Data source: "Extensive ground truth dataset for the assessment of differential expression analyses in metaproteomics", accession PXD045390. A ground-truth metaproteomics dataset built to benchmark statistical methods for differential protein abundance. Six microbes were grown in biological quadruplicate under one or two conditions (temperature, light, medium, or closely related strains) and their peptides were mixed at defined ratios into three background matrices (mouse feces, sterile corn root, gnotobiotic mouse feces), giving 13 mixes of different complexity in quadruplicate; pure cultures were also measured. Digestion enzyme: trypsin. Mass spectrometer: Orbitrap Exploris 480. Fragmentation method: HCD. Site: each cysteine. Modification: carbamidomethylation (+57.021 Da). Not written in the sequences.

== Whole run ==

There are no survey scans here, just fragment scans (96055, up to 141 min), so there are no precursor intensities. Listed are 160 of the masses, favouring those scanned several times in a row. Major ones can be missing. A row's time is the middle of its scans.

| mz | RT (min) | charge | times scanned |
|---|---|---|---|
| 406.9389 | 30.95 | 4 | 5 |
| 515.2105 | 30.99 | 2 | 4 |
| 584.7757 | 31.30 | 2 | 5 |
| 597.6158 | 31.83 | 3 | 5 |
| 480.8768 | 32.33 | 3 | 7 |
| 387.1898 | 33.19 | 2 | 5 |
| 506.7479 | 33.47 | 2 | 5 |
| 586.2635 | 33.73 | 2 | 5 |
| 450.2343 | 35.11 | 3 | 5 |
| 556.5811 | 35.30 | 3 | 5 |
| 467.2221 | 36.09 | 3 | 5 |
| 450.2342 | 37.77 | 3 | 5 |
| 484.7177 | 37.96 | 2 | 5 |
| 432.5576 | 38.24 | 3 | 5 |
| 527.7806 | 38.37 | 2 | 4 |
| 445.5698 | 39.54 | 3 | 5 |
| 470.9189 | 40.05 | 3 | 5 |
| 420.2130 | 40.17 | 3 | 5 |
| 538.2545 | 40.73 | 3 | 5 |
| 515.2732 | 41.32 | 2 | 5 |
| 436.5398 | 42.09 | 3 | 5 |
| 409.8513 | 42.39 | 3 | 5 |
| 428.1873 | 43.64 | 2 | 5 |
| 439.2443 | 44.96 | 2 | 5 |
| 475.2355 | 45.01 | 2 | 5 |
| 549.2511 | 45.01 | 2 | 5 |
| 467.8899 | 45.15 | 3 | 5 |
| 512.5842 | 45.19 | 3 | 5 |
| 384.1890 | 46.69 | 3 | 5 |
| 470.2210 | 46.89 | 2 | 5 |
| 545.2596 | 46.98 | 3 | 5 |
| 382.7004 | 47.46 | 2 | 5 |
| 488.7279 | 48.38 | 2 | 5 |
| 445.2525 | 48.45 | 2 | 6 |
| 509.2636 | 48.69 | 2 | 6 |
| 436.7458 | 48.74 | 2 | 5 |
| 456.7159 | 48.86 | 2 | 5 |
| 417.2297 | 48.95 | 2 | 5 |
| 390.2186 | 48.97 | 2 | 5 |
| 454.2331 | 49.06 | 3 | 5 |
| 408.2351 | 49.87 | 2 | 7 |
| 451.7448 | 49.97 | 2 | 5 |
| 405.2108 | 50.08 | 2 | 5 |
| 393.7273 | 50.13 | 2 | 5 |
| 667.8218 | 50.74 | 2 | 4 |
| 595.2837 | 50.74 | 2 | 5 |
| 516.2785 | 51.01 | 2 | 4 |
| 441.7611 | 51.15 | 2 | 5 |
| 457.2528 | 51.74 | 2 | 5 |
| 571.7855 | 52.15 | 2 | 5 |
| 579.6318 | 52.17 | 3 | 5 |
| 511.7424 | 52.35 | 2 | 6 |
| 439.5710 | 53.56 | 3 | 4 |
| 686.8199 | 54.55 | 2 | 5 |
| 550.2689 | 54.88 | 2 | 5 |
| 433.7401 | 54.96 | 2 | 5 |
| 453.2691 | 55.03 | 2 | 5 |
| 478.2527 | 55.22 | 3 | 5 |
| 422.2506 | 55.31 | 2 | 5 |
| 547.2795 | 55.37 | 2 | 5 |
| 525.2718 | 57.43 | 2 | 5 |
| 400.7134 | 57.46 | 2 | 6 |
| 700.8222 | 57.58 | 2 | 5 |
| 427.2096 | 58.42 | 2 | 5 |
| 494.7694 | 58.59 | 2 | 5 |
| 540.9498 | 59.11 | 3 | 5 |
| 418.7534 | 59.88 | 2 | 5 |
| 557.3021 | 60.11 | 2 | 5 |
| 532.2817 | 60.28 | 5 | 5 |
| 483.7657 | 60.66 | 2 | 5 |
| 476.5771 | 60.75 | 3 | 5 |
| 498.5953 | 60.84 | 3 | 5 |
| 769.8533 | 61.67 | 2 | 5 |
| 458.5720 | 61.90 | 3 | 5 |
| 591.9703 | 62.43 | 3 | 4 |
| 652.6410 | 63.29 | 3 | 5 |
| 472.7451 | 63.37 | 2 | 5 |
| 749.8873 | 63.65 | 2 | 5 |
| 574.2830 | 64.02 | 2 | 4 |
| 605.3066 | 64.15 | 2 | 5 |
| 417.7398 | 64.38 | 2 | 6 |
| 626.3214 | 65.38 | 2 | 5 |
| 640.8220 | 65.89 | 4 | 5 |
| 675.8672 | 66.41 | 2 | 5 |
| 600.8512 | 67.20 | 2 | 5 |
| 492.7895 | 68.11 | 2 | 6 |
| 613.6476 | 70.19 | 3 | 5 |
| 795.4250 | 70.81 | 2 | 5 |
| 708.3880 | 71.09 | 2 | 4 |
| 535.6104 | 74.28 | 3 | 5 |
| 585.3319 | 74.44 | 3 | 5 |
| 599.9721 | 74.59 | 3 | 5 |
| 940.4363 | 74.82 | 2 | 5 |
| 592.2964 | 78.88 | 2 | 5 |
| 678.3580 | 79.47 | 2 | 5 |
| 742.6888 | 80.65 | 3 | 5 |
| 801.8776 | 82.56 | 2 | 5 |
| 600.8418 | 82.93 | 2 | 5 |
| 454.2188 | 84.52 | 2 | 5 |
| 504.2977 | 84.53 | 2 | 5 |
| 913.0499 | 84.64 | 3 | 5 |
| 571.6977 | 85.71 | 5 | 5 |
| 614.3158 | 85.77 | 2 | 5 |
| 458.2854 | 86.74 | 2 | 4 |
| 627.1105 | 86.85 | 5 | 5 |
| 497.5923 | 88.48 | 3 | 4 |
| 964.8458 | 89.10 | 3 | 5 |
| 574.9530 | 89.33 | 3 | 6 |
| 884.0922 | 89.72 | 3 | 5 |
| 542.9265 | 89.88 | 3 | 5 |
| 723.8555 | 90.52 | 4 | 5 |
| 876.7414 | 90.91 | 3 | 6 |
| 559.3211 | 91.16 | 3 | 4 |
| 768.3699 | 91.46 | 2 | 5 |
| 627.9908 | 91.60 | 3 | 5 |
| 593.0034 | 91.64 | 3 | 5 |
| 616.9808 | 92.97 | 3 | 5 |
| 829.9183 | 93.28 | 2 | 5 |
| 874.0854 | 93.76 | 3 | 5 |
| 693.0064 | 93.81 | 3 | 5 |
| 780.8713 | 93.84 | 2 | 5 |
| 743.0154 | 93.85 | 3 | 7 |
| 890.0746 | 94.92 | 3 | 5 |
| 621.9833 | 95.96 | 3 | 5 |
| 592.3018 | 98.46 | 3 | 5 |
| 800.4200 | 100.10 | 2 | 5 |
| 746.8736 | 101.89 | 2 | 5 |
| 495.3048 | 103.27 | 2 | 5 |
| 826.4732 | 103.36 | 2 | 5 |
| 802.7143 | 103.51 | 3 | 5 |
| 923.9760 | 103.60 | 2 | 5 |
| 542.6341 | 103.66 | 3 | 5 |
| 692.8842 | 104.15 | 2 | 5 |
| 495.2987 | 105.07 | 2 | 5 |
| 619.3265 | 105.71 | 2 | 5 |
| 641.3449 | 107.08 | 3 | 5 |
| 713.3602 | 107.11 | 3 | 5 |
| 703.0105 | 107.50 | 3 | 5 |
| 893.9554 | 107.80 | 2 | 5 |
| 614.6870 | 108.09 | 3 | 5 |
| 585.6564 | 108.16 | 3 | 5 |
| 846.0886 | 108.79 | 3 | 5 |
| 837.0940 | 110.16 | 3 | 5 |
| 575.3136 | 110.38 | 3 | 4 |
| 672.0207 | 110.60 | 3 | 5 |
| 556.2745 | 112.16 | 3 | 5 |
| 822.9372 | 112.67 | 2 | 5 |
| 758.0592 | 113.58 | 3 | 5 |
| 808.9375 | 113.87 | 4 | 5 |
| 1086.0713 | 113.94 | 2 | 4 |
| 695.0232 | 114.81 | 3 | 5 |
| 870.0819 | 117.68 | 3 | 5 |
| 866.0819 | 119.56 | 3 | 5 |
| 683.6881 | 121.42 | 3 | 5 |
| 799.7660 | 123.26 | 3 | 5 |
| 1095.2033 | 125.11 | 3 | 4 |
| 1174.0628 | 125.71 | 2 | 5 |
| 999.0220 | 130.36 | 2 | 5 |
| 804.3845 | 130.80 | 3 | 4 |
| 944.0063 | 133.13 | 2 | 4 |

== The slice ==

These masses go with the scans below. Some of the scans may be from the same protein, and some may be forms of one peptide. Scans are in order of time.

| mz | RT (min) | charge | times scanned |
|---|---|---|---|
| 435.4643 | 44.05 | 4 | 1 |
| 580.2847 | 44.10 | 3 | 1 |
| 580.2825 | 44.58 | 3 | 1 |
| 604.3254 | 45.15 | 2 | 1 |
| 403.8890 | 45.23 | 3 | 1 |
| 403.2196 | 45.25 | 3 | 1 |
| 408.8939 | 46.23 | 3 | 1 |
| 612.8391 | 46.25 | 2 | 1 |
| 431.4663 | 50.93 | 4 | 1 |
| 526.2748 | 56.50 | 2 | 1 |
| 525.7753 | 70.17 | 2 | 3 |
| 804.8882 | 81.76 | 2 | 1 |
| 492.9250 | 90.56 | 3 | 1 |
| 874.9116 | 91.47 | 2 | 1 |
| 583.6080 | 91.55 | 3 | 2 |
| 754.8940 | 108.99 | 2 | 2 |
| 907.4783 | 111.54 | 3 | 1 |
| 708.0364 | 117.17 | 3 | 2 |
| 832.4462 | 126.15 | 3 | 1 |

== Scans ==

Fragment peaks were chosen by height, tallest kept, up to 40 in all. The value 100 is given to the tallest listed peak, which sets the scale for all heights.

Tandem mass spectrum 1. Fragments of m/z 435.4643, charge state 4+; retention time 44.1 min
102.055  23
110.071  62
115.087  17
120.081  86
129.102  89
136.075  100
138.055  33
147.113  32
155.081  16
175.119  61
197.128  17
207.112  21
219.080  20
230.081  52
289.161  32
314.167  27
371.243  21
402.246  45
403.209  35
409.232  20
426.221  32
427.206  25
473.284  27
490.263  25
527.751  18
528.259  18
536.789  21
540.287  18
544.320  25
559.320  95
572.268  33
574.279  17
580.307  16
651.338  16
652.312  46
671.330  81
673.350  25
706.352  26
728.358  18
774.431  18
Interpretation: AAKDDALVM[Oxidation]HPGPMNR
Confidence in the match: 0.90
Other possibilities: none found
Protein: Aspartate carbamoyltransferase catalytic subunit (pyrB, Q1MIH6, Rhizobium johnstonii)
Fragment annotation: 671.330 y6, 110.071 H immonium, 175.119 y1, 572.268 b6, 289.161 y2, 527.751 y9²⁺, 115.087 a2, 574.279 y5

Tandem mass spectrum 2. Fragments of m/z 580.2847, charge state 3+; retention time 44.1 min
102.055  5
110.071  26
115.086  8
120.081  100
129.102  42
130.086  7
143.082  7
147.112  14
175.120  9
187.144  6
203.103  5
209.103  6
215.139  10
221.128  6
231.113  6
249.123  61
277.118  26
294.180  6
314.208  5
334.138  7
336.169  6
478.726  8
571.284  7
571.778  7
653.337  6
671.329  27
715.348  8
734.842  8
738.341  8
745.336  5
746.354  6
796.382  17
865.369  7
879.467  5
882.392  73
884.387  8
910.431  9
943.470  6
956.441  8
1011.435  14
Interpretation: AAKDDALVM[Oxidation]HPGPMNR
Confidence in the match: 0.90
Other possibilities: none found
Protein: Aspartate carbamoyltransferase catalytic subunit (pyrB, Q1MIH6, Rhizobium johnstonii)
Fragment annotation: 671.329 y6, 110.071 H immonium, 175.120 y1, 115.086 a2, 734.842 y13²⁺, 143.082 b2, 336.169 y6²⁺
Looks chimeric with: FEGSSNNEFK [z=2] - 147.112 y1, 277.118 b2, 294.180 y2, 334.138 b3, 738.341 y6, 882.392 y8, 1011.435 y9

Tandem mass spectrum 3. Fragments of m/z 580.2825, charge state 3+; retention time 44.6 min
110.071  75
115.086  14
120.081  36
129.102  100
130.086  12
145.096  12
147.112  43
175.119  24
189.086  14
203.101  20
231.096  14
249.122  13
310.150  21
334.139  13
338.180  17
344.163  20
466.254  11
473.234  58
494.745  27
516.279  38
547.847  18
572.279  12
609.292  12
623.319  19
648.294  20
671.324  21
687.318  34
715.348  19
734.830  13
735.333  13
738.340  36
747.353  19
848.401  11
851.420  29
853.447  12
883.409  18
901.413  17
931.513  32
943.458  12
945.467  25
Interpretation: AAKDDALVMHPGPM[Oxidation]NR
Confidence in the match: 0.35
Other possibilities: AAKDDALVM[Oxidation]HPGPMNR (confidence 0.25); something unlisted (confidence 0.40)
Protein: Aspartate carbamoyltransferase catalytic subunit (pyrB, Q1MIH6, Rhizobium johnstonii), if the peptide is right
Fragment annotation (top candidate): 110.071 H immonium, 687.318 y6, 175.119 y1, 344.163 y6²⁺, 115.086 a2, 735.333 y13²⁺ iso1, 734.830 y13²⁺

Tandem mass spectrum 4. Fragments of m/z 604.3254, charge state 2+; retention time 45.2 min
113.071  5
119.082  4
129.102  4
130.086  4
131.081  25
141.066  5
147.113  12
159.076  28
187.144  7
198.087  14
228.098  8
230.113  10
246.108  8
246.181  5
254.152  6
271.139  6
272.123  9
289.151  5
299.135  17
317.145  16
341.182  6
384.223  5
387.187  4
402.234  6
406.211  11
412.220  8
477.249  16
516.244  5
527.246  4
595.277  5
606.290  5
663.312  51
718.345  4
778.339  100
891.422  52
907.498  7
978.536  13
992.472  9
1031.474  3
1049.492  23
Interpretation: TQASFELAGKR
Confidence in the match: 0.60
Other possibilities: something unlisted (confidence 0.40)
Protein: Aspartate carbamoyltransferase catalytic subunit (pyrB, Q1MIH6, Rhizobium johnstonii), if the peptide is right
Fragment annotation: 978.536 y9, 230.113 b2, 907.498 y8
Looks chimeric with: ASGTLDGEACVK [z=2] - 147.113 y1, 159.076 b2, 246.181 y2, 317.145 b4, 406.211 y3, 477.249 y4, 606.290 y5, 663.312 y6, 778.339 y7, 891.422 y8, 992.472 y9, 1049.492 y10

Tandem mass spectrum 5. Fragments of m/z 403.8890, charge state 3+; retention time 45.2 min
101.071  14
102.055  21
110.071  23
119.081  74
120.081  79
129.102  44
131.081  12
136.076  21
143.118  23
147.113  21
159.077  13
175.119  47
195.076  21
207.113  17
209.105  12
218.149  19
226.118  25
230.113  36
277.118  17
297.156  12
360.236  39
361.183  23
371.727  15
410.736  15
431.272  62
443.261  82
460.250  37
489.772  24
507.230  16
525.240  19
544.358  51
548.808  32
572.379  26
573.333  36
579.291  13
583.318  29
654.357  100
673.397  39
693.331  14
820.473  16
Interpretation: TQASFELAGKR isolated at M+2
Confidence in the match: 0.99
Other possibilities: none found
Protein: Aspartate carbamoyltransferase catalytic subunit (pyrB, Q1MIH6, Rhizobium johnstonii)
Fragment annotation: 120.081 F immonium, 431.272 y4, 544.358 y5, 175.119 y1, 673.397 y6, 360.236 y3, 230.113 b2, 489.772 y9²⁺, 102.055 E immonium, 820.473 y7, 410.736 y7²⁺, 101.071 Q immonium

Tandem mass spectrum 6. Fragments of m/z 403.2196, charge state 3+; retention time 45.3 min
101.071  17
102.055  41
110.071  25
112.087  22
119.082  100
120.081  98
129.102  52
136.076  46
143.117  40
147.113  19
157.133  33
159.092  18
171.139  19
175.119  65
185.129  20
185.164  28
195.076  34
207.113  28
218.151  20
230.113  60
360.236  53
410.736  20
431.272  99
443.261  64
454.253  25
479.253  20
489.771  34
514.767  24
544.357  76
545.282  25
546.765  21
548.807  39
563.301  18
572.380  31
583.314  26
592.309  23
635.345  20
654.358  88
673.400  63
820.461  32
Interpretation: TQASFELAGKR
Confidence in the match: 0.99
Other possibilities: none found
Protein: Aspartate carbamoyltransferase catalytic subunit (pyrB, Q1MIH6, Rhizobium johnstonii)
Fragment annotation: 431.272 y4, 120.081 F immonium, 544.357 y5, 175.119 y1, 673.400 y6, 230.113 b2, 360.236 y3, 102.055 E immonium, 489.771 y9²⁺, 157.133 LA-CO internal, 820.461 y7, 545.282 y10-NH3²⁺, 454.253 y8²⁺, 112.087 R-NH3 immonium, 410.736 y7²⁺, 185.129 LA internal, 101.071 Q immonium

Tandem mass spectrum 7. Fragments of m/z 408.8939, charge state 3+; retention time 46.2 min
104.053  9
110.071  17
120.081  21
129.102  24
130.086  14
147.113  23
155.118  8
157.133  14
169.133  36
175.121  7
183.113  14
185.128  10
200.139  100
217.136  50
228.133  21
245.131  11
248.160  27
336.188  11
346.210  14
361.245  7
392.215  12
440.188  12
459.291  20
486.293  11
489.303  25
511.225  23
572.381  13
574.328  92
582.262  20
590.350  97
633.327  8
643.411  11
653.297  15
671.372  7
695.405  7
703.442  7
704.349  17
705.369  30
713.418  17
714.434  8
Interpretation: HSSAGAAALLAQK
Confidence in the match: 0.99
Other possibilities: none found
Protein: Aspartate carbamoyltransferase catalytic subunit (pyrB, Q1MIH6, Rhizobium johnstonii)
Fragment annotation: 129.102 y1-H2O, 511.225 b6, 147.113 y1, 459.291 y4, 582.262 b7, 110.071 H immonium, 653.297 b8, 130.086 y1-NH3, 346.210 y3, 440.188 b5, 643.411 y6
Looks chimeric with: NLTGAITK [z=2] - 228.133 b2, 248.160 y2, 361.245 y3, 489.303 y5, 590.350 y6, 671.372 b7

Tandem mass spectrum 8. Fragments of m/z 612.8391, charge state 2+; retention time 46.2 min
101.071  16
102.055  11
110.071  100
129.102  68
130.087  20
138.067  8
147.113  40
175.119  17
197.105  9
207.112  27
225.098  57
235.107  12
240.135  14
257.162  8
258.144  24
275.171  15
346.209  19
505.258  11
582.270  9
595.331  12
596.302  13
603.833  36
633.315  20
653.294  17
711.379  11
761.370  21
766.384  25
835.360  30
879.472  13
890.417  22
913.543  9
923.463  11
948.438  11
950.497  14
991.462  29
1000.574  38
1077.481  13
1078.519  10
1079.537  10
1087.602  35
Same neutral mass as scan 7, at another charge and at about the same time. The peaks in common include that scan's b7, b8, y1 and y3.
Interpretation: HSSAGAAALLAQK
Confidence in the match: 0.99
Other possibilities: none found
Protein: Aspartate carbamoyltransferase catalytic subunit (pyrB, Q1MIH6, Rhizobium johnstonii)
Fragment annotation: 110.071 H immonium, 129.102 y1-H2O, 225.098 b2, 147.113 y1, 1000.574 y11, 603.833 p-H2O²⁺, 1087.602 y12, 766.384 b9, 258.144 y2-NH3, 130.087 y1-NH3, 346.209 y3, 653.294 b8, 101.071 Q immonium, 275.171 y2, 950.497 b11, 879.472 b10, 913.543 y10, 197.105 a2, 582.270 b7, 257.162 y2-H2O
Looks chimeric with: SFTEQQAQMR [z=2] - 175.119 y1, 235.107 b2, 505.258 y4, 633.315 y5, 761.370 y6, 890.417 y7, 991.462 y8

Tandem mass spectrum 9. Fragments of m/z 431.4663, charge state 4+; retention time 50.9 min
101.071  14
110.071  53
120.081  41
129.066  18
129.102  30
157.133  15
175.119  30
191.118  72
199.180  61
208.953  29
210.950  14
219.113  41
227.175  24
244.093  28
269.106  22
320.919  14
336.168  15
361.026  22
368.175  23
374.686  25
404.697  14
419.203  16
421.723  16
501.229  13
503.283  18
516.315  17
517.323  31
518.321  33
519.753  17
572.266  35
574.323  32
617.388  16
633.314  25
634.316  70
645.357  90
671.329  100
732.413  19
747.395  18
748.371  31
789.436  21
Compared with scan 1, the neutral mass is about 15.99 Da lighter. Recurring here: scan 1's b6, y1 and y6. Moved by the same mass, divided by the ion's charge: scan 1's y9²⁺ to 519.753.
Interpretation: AAKDDALVMHPGPMNR
Confidence in the match: 0.90
Other possibilities: none found
Protein: Aspartate carbamoyltransferase catalytic subunit (pyrB, Q1MIH6, Rhizobium johnstonii)
Fragment annotation: 671.329 y6, 110.071 H immonium, 572.266 b6, 175.119 y1, 368.175 VMH internal, 519.753 y9²⁺, 336.168 y6²⁺, 404.697 y7²⁺, 501.229 b5

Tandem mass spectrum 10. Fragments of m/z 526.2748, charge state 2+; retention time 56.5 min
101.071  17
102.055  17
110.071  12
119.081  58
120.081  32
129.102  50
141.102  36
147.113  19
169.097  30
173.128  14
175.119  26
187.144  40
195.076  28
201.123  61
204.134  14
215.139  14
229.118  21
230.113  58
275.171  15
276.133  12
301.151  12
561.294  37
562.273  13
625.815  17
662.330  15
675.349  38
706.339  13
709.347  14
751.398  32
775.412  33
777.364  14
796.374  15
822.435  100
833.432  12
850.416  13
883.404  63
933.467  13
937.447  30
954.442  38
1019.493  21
Relative to scan 6, this peptide measures about 156.10 Da lighter. Recurring here: that scan's b2. Shifted by that mass: scan 6's y3 to 204.134 (y2 here), y4 to 275.171 (y3 here).
Interpretation: TQASFELAGK
Confidence in the match: 0.99
Other possibilities: none found
Protein: Aspartate carbamoyltransferase catalytic subunit (pyrB, Q1MIH6, Rhizobium johnstonii)
Fragment annotation: 822.435 y8, 230.113 b2, 129.102 y1-H2O, 120.081 F immonium, 751.398 y7, 147.113 y1, 101.071 Q immonium, 102.055 E immonium, 275.171 y3, 204.134 y2, 933.467 y9-NH3, 301.151 b3

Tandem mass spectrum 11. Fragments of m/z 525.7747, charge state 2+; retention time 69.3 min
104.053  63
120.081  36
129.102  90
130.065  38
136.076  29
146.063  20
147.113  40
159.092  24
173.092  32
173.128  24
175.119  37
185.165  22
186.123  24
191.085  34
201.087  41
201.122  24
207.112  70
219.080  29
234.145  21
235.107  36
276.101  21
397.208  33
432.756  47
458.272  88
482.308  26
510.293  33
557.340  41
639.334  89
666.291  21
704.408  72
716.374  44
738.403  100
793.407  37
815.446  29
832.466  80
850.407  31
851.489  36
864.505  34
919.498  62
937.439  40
Interpretation: MSGAFVPSVR
Confidence in the match: 0.99
Other possibilities: none found
Protein: Aspartate carbamoyltransferase catalytic subunit (pyrB, Q1MIH6, Rhizobium johnstonii)
Fragment annotation: 458.272 y4, 832.466 y8, 704.408 y6, 104.053 M immonium, 919.498 y9, 557.340 y5, 175.119 y1, 120.081 F immonium, 191.085 a2, 219.080 b2, 815.446 y8-NH3, 276.101 b3

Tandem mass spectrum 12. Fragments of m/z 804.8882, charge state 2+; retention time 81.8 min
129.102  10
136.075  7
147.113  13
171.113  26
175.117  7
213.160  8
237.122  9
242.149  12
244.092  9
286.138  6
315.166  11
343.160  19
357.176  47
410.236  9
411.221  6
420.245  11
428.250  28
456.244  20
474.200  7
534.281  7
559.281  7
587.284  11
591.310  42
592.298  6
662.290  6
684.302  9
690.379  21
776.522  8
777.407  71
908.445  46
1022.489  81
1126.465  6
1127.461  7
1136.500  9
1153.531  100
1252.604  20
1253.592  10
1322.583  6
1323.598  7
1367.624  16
Interpretation: LGADVMNMSVGNSSVK
Confidence in the match: 0.99
Other possibilities: none found
Protein: Aspartate carbamoyltransferase catalytic subunit (pyrB, Q1MIH6, Rhizobium johnstonii)
Fragment annotation: 1153.531 y11, 1022.489 y10, 777.407 y8, 357.176 b4, 908.445 y9, 591.310 y6, 428.250 a5, 171.113 b2, 690.379 y7, 1252.604 y12, 456.244 b5, 343.160 GADV internal, 1367.624 y13, 147.113 y1, 242.149 b3, 420.245 y4, 587.284 b6, 129.102 y1-H2O, 244.092 GAD internal, 684.302 b7-NH3, 1136.500 y11-NH3, 534.281 y5, 286.138 ADV internal

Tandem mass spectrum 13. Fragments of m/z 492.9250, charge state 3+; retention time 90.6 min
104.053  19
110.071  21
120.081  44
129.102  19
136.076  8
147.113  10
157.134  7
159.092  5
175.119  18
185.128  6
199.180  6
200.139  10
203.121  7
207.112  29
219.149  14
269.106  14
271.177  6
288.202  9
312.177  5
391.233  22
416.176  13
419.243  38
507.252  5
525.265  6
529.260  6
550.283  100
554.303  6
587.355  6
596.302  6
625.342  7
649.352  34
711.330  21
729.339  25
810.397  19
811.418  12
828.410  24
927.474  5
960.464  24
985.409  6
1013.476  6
Interpretation: EGLKDADVVMMLR
Confidence in the match: 0.99
Other possibilities: none found
Protein: Aspartate carbamoyltransferase catalytic subunit (pyrB, Q1MIH6, Rhizobium johnstonii)
Fragment annotation: 550.283 y4, 419.243 y3, 649.352 y5, 729.339 b7, 828.410 b8, 711.330 b7-H2O, 810.397 b8-H2O, 104.053 M immonium, 175.119 y1, 288.202 y2, 525.265 y9²⁺, 271.177 y2-NH3, 596.302 b6-H2O, 927.474 b9

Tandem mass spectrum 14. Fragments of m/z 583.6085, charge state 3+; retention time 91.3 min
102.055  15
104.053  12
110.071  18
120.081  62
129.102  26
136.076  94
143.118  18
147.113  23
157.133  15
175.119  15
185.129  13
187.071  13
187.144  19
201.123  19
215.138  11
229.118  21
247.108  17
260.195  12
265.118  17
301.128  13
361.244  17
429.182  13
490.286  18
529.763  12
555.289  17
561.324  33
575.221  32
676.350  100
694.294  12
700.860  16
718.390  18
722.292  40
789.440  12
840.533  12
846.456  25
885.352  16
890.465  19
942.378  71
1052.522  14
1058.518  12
Interpretation: EYYHFYGLDAETLK
Confidence in the match: 0.99
Other possibilities: none found
Protein: Aspartate carbamoyltransferase catalytic subunit (pyrB, Q1MIH6, Rhizobium johnstonii)
Fragment annotation: 676.350 y6, 136.076 Y immonium, 942.378 b7-H2O, 120.081 F immonium, 722.292 b5-H2O, 561.324 y5, 575.221 b4-H2O, 129.102 y1-H2O, 846.456 y8, 147.113 y1, 229.118 LD internal, 187.144 TL-CO internal, 201.123 LD-CO internal, 110.071 H immonium, 490.286 y4, 265.118 a2, 361.244 y3, 885.352 b6-H2O, 102.055 a1, 187.071 DA internal, 301.128 YH internal, 789.440 y7, 260.195 y2, 215.138 TL internal

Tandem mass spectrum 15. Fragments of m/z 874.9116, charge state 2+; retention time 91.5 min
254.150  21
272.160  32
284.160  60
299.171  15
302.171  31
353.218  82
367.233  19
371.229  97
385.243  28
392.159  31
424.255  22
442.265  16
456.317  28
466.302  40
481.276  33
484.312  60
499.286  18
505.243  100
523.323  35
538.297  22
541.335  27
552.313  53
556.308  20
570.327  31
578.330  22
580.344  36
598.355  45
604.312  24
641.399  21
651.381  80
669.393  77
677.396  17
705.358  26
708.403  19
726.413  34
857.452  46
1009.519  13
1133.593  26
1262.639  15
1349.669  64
Interpretation: EYYHFYGLDAETLK
Confidence in the match: 0.60
Other possibilities: something unlisted (confidence 0.40)
Protein: Aspartate carbamoyltransferase catalytic subunit (pyrB, Q1MIH6, Rhizobium johnstonii), if the peptide is right
Fragment annotation: 1009.519 y9

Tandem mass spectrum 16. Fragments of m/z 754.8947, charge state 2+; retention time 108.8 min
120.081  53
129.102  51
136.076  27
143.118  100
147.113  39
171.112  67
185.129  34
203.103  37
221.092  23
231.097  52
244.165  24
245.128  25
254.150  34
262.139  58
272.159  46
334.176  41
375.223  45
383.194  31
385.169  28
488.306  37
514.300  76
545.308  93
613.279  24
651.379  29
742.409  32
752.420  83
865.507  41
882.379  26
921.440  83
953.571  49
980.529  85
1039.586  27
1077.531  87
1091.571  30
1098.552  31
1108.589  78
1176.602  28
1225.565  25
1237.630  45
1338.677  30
Interpretation: GLTEQDITYLLDK
Confidence in the match: 0.99
Other possibilities: none found
Protein: Aspartate carbamoyltransferase catalytic subunit (pyrB, Q1MIH6, Rhizobium johnstonii)
Fragment annotation: 143.118 a2, 980.529 y8, 752.420 y6, 1108.589 y9, 171.112 b2, 262.139 y2, 231.097 TE internal, 129.102 y1-H2O, 272.159 b3, 1237.630 y10, 375.223 y3, 865.507 y7, 147.113 y1, 203.103 TE-CO internal, 488.306 y4, 254.150 b3-H2O, 383.194 b4-H2O, 1338.677 y11, 136.076 Y immonium, 244.165 a3
Looks chimeric with: YGIVGVGEAIGDGFR [z=2] - 221.092 b2, 334.176 b3, 921.440 y9, 1077.531 y11, 1176.602 y12

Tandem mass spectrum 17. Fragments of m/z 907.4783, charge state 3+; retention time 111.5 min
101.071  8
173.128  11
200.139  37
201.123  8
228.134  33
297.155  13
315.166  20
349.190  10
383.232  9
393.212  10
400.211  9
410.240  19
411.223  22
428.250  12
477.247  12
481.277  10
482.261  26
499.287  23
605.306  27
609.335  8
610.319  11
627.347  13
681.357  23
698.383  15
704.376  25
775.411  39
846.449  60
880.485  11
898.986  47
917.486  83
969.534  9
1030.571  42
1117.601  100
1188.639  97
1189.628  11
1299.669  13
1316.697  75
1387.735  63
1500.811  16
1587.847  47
Interpretation: unknown
Seems to contain ions of: QVSLAQASLAAAVQQMAK [z=2] - 228.134 b2, 315.166 b3, 349.190 y3, 428.250 b4, 477.247 y4, 499.287 b5, 605.306 y5, 627.347 b6, 698.383 b7, 704.376 y6, 775.411 y7, 846.449 y8, 917.486 y9, 969.534 b10, 1030.571 y10, 1117.601 y11, 1188.639 y12, 1316.697 y13, 1387.735 y14, 1500.811 y15, 1587.847 y16

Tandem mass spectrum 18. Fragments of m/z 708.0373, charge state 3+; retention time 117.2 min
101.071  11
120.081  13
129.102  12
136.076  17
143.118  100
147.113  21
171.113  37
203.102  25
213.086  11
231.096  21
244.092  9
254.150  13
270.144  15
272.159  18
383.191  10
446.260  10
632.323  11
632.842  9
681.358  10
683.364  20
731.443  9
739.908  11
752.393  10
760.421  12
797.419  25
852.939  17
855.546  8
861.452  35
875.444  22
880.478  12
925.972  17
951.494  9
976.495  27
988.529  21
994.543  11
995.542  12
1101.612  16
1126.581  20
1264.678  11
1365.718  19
Against scan 16, this peptide measures about 613.32 Da heavier. The peaks in common include that scan's b2, b3 and y1. Moved by the same mass: scan 16's y2 to 875.444 (y8 here), y3 to 988.529 (y9 here), y4 to 1101.612 (y10 here), y6 to 1365.718 (y12 here).
Interpretation: GLTEQDITYLLDKADEAVK
Confidence in the match: 0.99
Other possibilities: none found
Protein: Aspartate carbamoyltransferase catalytic subunit (pyrB, Q1MIH6, Rhizobium johnstonii)
Fragment annotation: 143.118 a2, 171.113 b2, 861.452 y15²⁺, 976.495 y17²⁺, 797.419 y14²⁺, 203.102 TE-CO internal, 875.444 y8, 231.096 TE internal, 147.113 y1, 988.529 y9, 683.364 y12²⁺, 1365.718 y12, 272.159 b3, 925.972 y16²⁺, 136.076 Y immonium, 852.939 y15-NH3²⁺, 1101.612 y10, 254.150 b3-H2O, 760.421 y7, 129.102 y1-H2O, 739.908 y13²⁺, 632.323 y6, 1264.678 y11, 213.086 TE-H2O internal, 101.071 Q immonium, 383.191 b4-H2O, 446.260 y4, 632.842 y11²⁺, 244.092 QD internal

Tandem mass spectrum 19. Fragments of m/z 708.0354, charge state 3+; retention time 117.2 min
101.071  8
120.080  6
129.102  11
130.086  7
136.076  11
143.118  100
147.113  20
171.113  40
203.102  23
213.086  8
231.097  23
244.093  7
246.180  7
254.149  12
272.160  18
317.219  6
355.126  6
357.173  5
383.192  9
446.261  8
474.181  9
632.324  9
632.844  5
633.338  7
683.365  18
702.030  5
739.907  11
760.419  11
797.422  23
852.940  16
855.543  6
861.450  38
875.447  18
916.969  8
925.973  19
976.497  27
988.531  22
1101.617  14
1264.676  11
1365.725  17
The same precursor as scan 18 and at about the same time. Recurring here: that scan's y11²⁺, y12, y12²⁺, y13²⁺, y14²⁺, y15²⁺, y16²⁺ and y17²⁺.
Interpretation: GLTEQDITYLLDKADEAVK
Confidence in the match: 0.99
Other possibilities: none found
Protein: Aspartate carbamoyltransferase catalytic subunit (pyrB, Q1MIH6, Rhizobium johnstonii)
Fragment annotation: 143.118 a2, 171.113 b2, 861.450 y15²⁺, 976.497 y17²⁺, 203.102 TE-CO internal, 797.422 y14²⁺, 231.097 TE internal, 988.531 y9, 147.113 y1, 925.973 y16²⁺, 272.160 b3, 875.447 y8, 683.365 y12²⁺, 1365.725 y12, 852.940 y15-NH3²⁺, 1101.617 y10, 254.149 b3-H2O, 1264.676 y11, 136.076 Y immonium, 760.419 y7, 129.102 y1-H2O, 739.907 y13²⁺, 383.192 b4-H2O, 632.324 y6, 474.181 TEQD internal, 101.071 Q immonium, 916.969 y16-H2O²⁺, 446.261 y4, 213.086 TE-H2O internal, 244.093 QD internal, 130.086 y1-NH3, 246.180 y2, 317.219 y3, 632.844 y11²⁺, 702.030 p-H2O³⁺

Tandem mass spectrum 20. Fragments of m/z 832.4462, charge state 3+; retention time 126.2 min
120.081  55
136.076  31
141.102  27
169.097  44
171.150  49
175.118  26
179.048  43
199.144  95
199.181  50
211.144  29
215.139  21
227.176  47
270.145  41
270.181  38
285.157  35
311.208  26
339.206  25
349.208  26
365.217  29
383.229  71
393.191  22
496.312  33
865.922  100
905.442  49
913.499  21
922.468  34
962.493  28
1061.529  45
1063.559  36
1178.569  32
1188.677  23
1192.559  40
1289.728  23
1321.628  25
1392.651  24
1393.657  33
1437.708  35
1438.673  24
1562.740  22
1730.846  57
Interpretation: VVAPATLLPAGIAEMGVEVFHSMR
Confidence in the match: 0.99
Other possibilities: none found
Protein: Aspartate carbamoyltransferase catalytic subunit (pyrB, Q1MIH6, Rhizobium johnstonii)
Fragment annotation: 865.922 y16²⁺, 199.144 b2, 383.229 PATL internal, 1730.846 y16, 120.081 F immonium, 199.181 LL-CO internal, 905.442 y7, 171.150 a2, 227.176 LL internal, 1061.529 y9, 169.097 AP internal, 270.145 PAT internal, 1192.559 y10, 270.181 b3, 922.468 y17²⁺, 1393.657 y12 iso1, 496.312 PATLL internal, 211.144 LP internal, 141.102 AP-CO internal, 175.118 y1, 1321.628 y11, 339.206 VAPA internal, 1392.651 y12, 393.191 y3, 1562.740 y14, 215.139 TL internal

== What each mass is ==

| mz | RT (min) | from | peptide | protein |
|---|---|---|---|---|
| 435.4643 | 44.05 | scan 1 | AAKDDALVM[Oxidation]HPGPMNR | pyrB |
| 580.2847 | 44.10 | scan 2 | AAKDDALVM[Oxidation]HPGPMNR | pyrB |
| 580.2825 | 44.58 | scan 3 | AAKDDALVMHPGPM[Oxidation]NR (only a guess) | pyrB, if the peptide is right |
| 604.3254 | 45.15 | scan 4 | TQASFELAGKR (uncertain) | pyrB, if the peptide is right |
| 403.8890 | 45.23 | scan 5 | TQASFELAGKR isolated at M+2 | pyrB |
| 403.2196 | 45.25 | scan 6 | TQASFELAGKR | pyrB |
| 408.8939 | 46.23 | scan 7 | HSSAGAAALLAQK | pyrB |
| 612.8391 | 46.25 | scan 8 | HSSAGAAALLAQK | pyrB |
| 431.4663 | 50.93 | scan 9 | AAKDDALVMHPGPMNR | pyrB |
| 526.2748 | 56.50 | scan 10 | TQASFELAGK | pyrB |
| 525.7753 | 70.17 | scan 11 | MSGAFVPSVR | pyrB |
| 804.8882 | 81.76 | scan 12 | LGADVMNMSVGNSSVK | pyrB |
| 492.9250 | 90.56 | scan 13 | EGLKDADVVMMLR | pyrB |
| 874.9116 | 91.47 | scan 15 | EYYHFYGLDAETLK (uncertain) | pyrB, if the peptide is right |
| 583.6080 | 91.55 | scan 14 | EYYHFYGLDAETLK | pyrB |
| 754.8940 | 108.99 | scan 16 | GLTEQDITYLLDK | pyrB |
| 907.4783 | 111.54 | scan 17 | unassigned | - |
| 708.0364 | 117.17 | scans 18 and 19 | GLTEQDITYLLDKADEAVK | pyrB |
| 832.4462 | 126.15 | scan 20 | VVAPATLLPAGIAEMGVEVFHSMR | pyrB |

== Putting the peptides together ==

- Scans 1, 2, 5, 6, 7, 8, 9, 10, 11, 12, 13, 14, 16, 18, 19 and 20: 11 peptides of Aspartate carbamoyltransferase catalytic subunit (pyrB, Q1MIH6, Rhizobium johnstonii). These scans cover residues 14-32, 60-86, 110-122, 188-224 and 230-269 of its 318 residues. Scans 3, 4 and 15 may belong here too.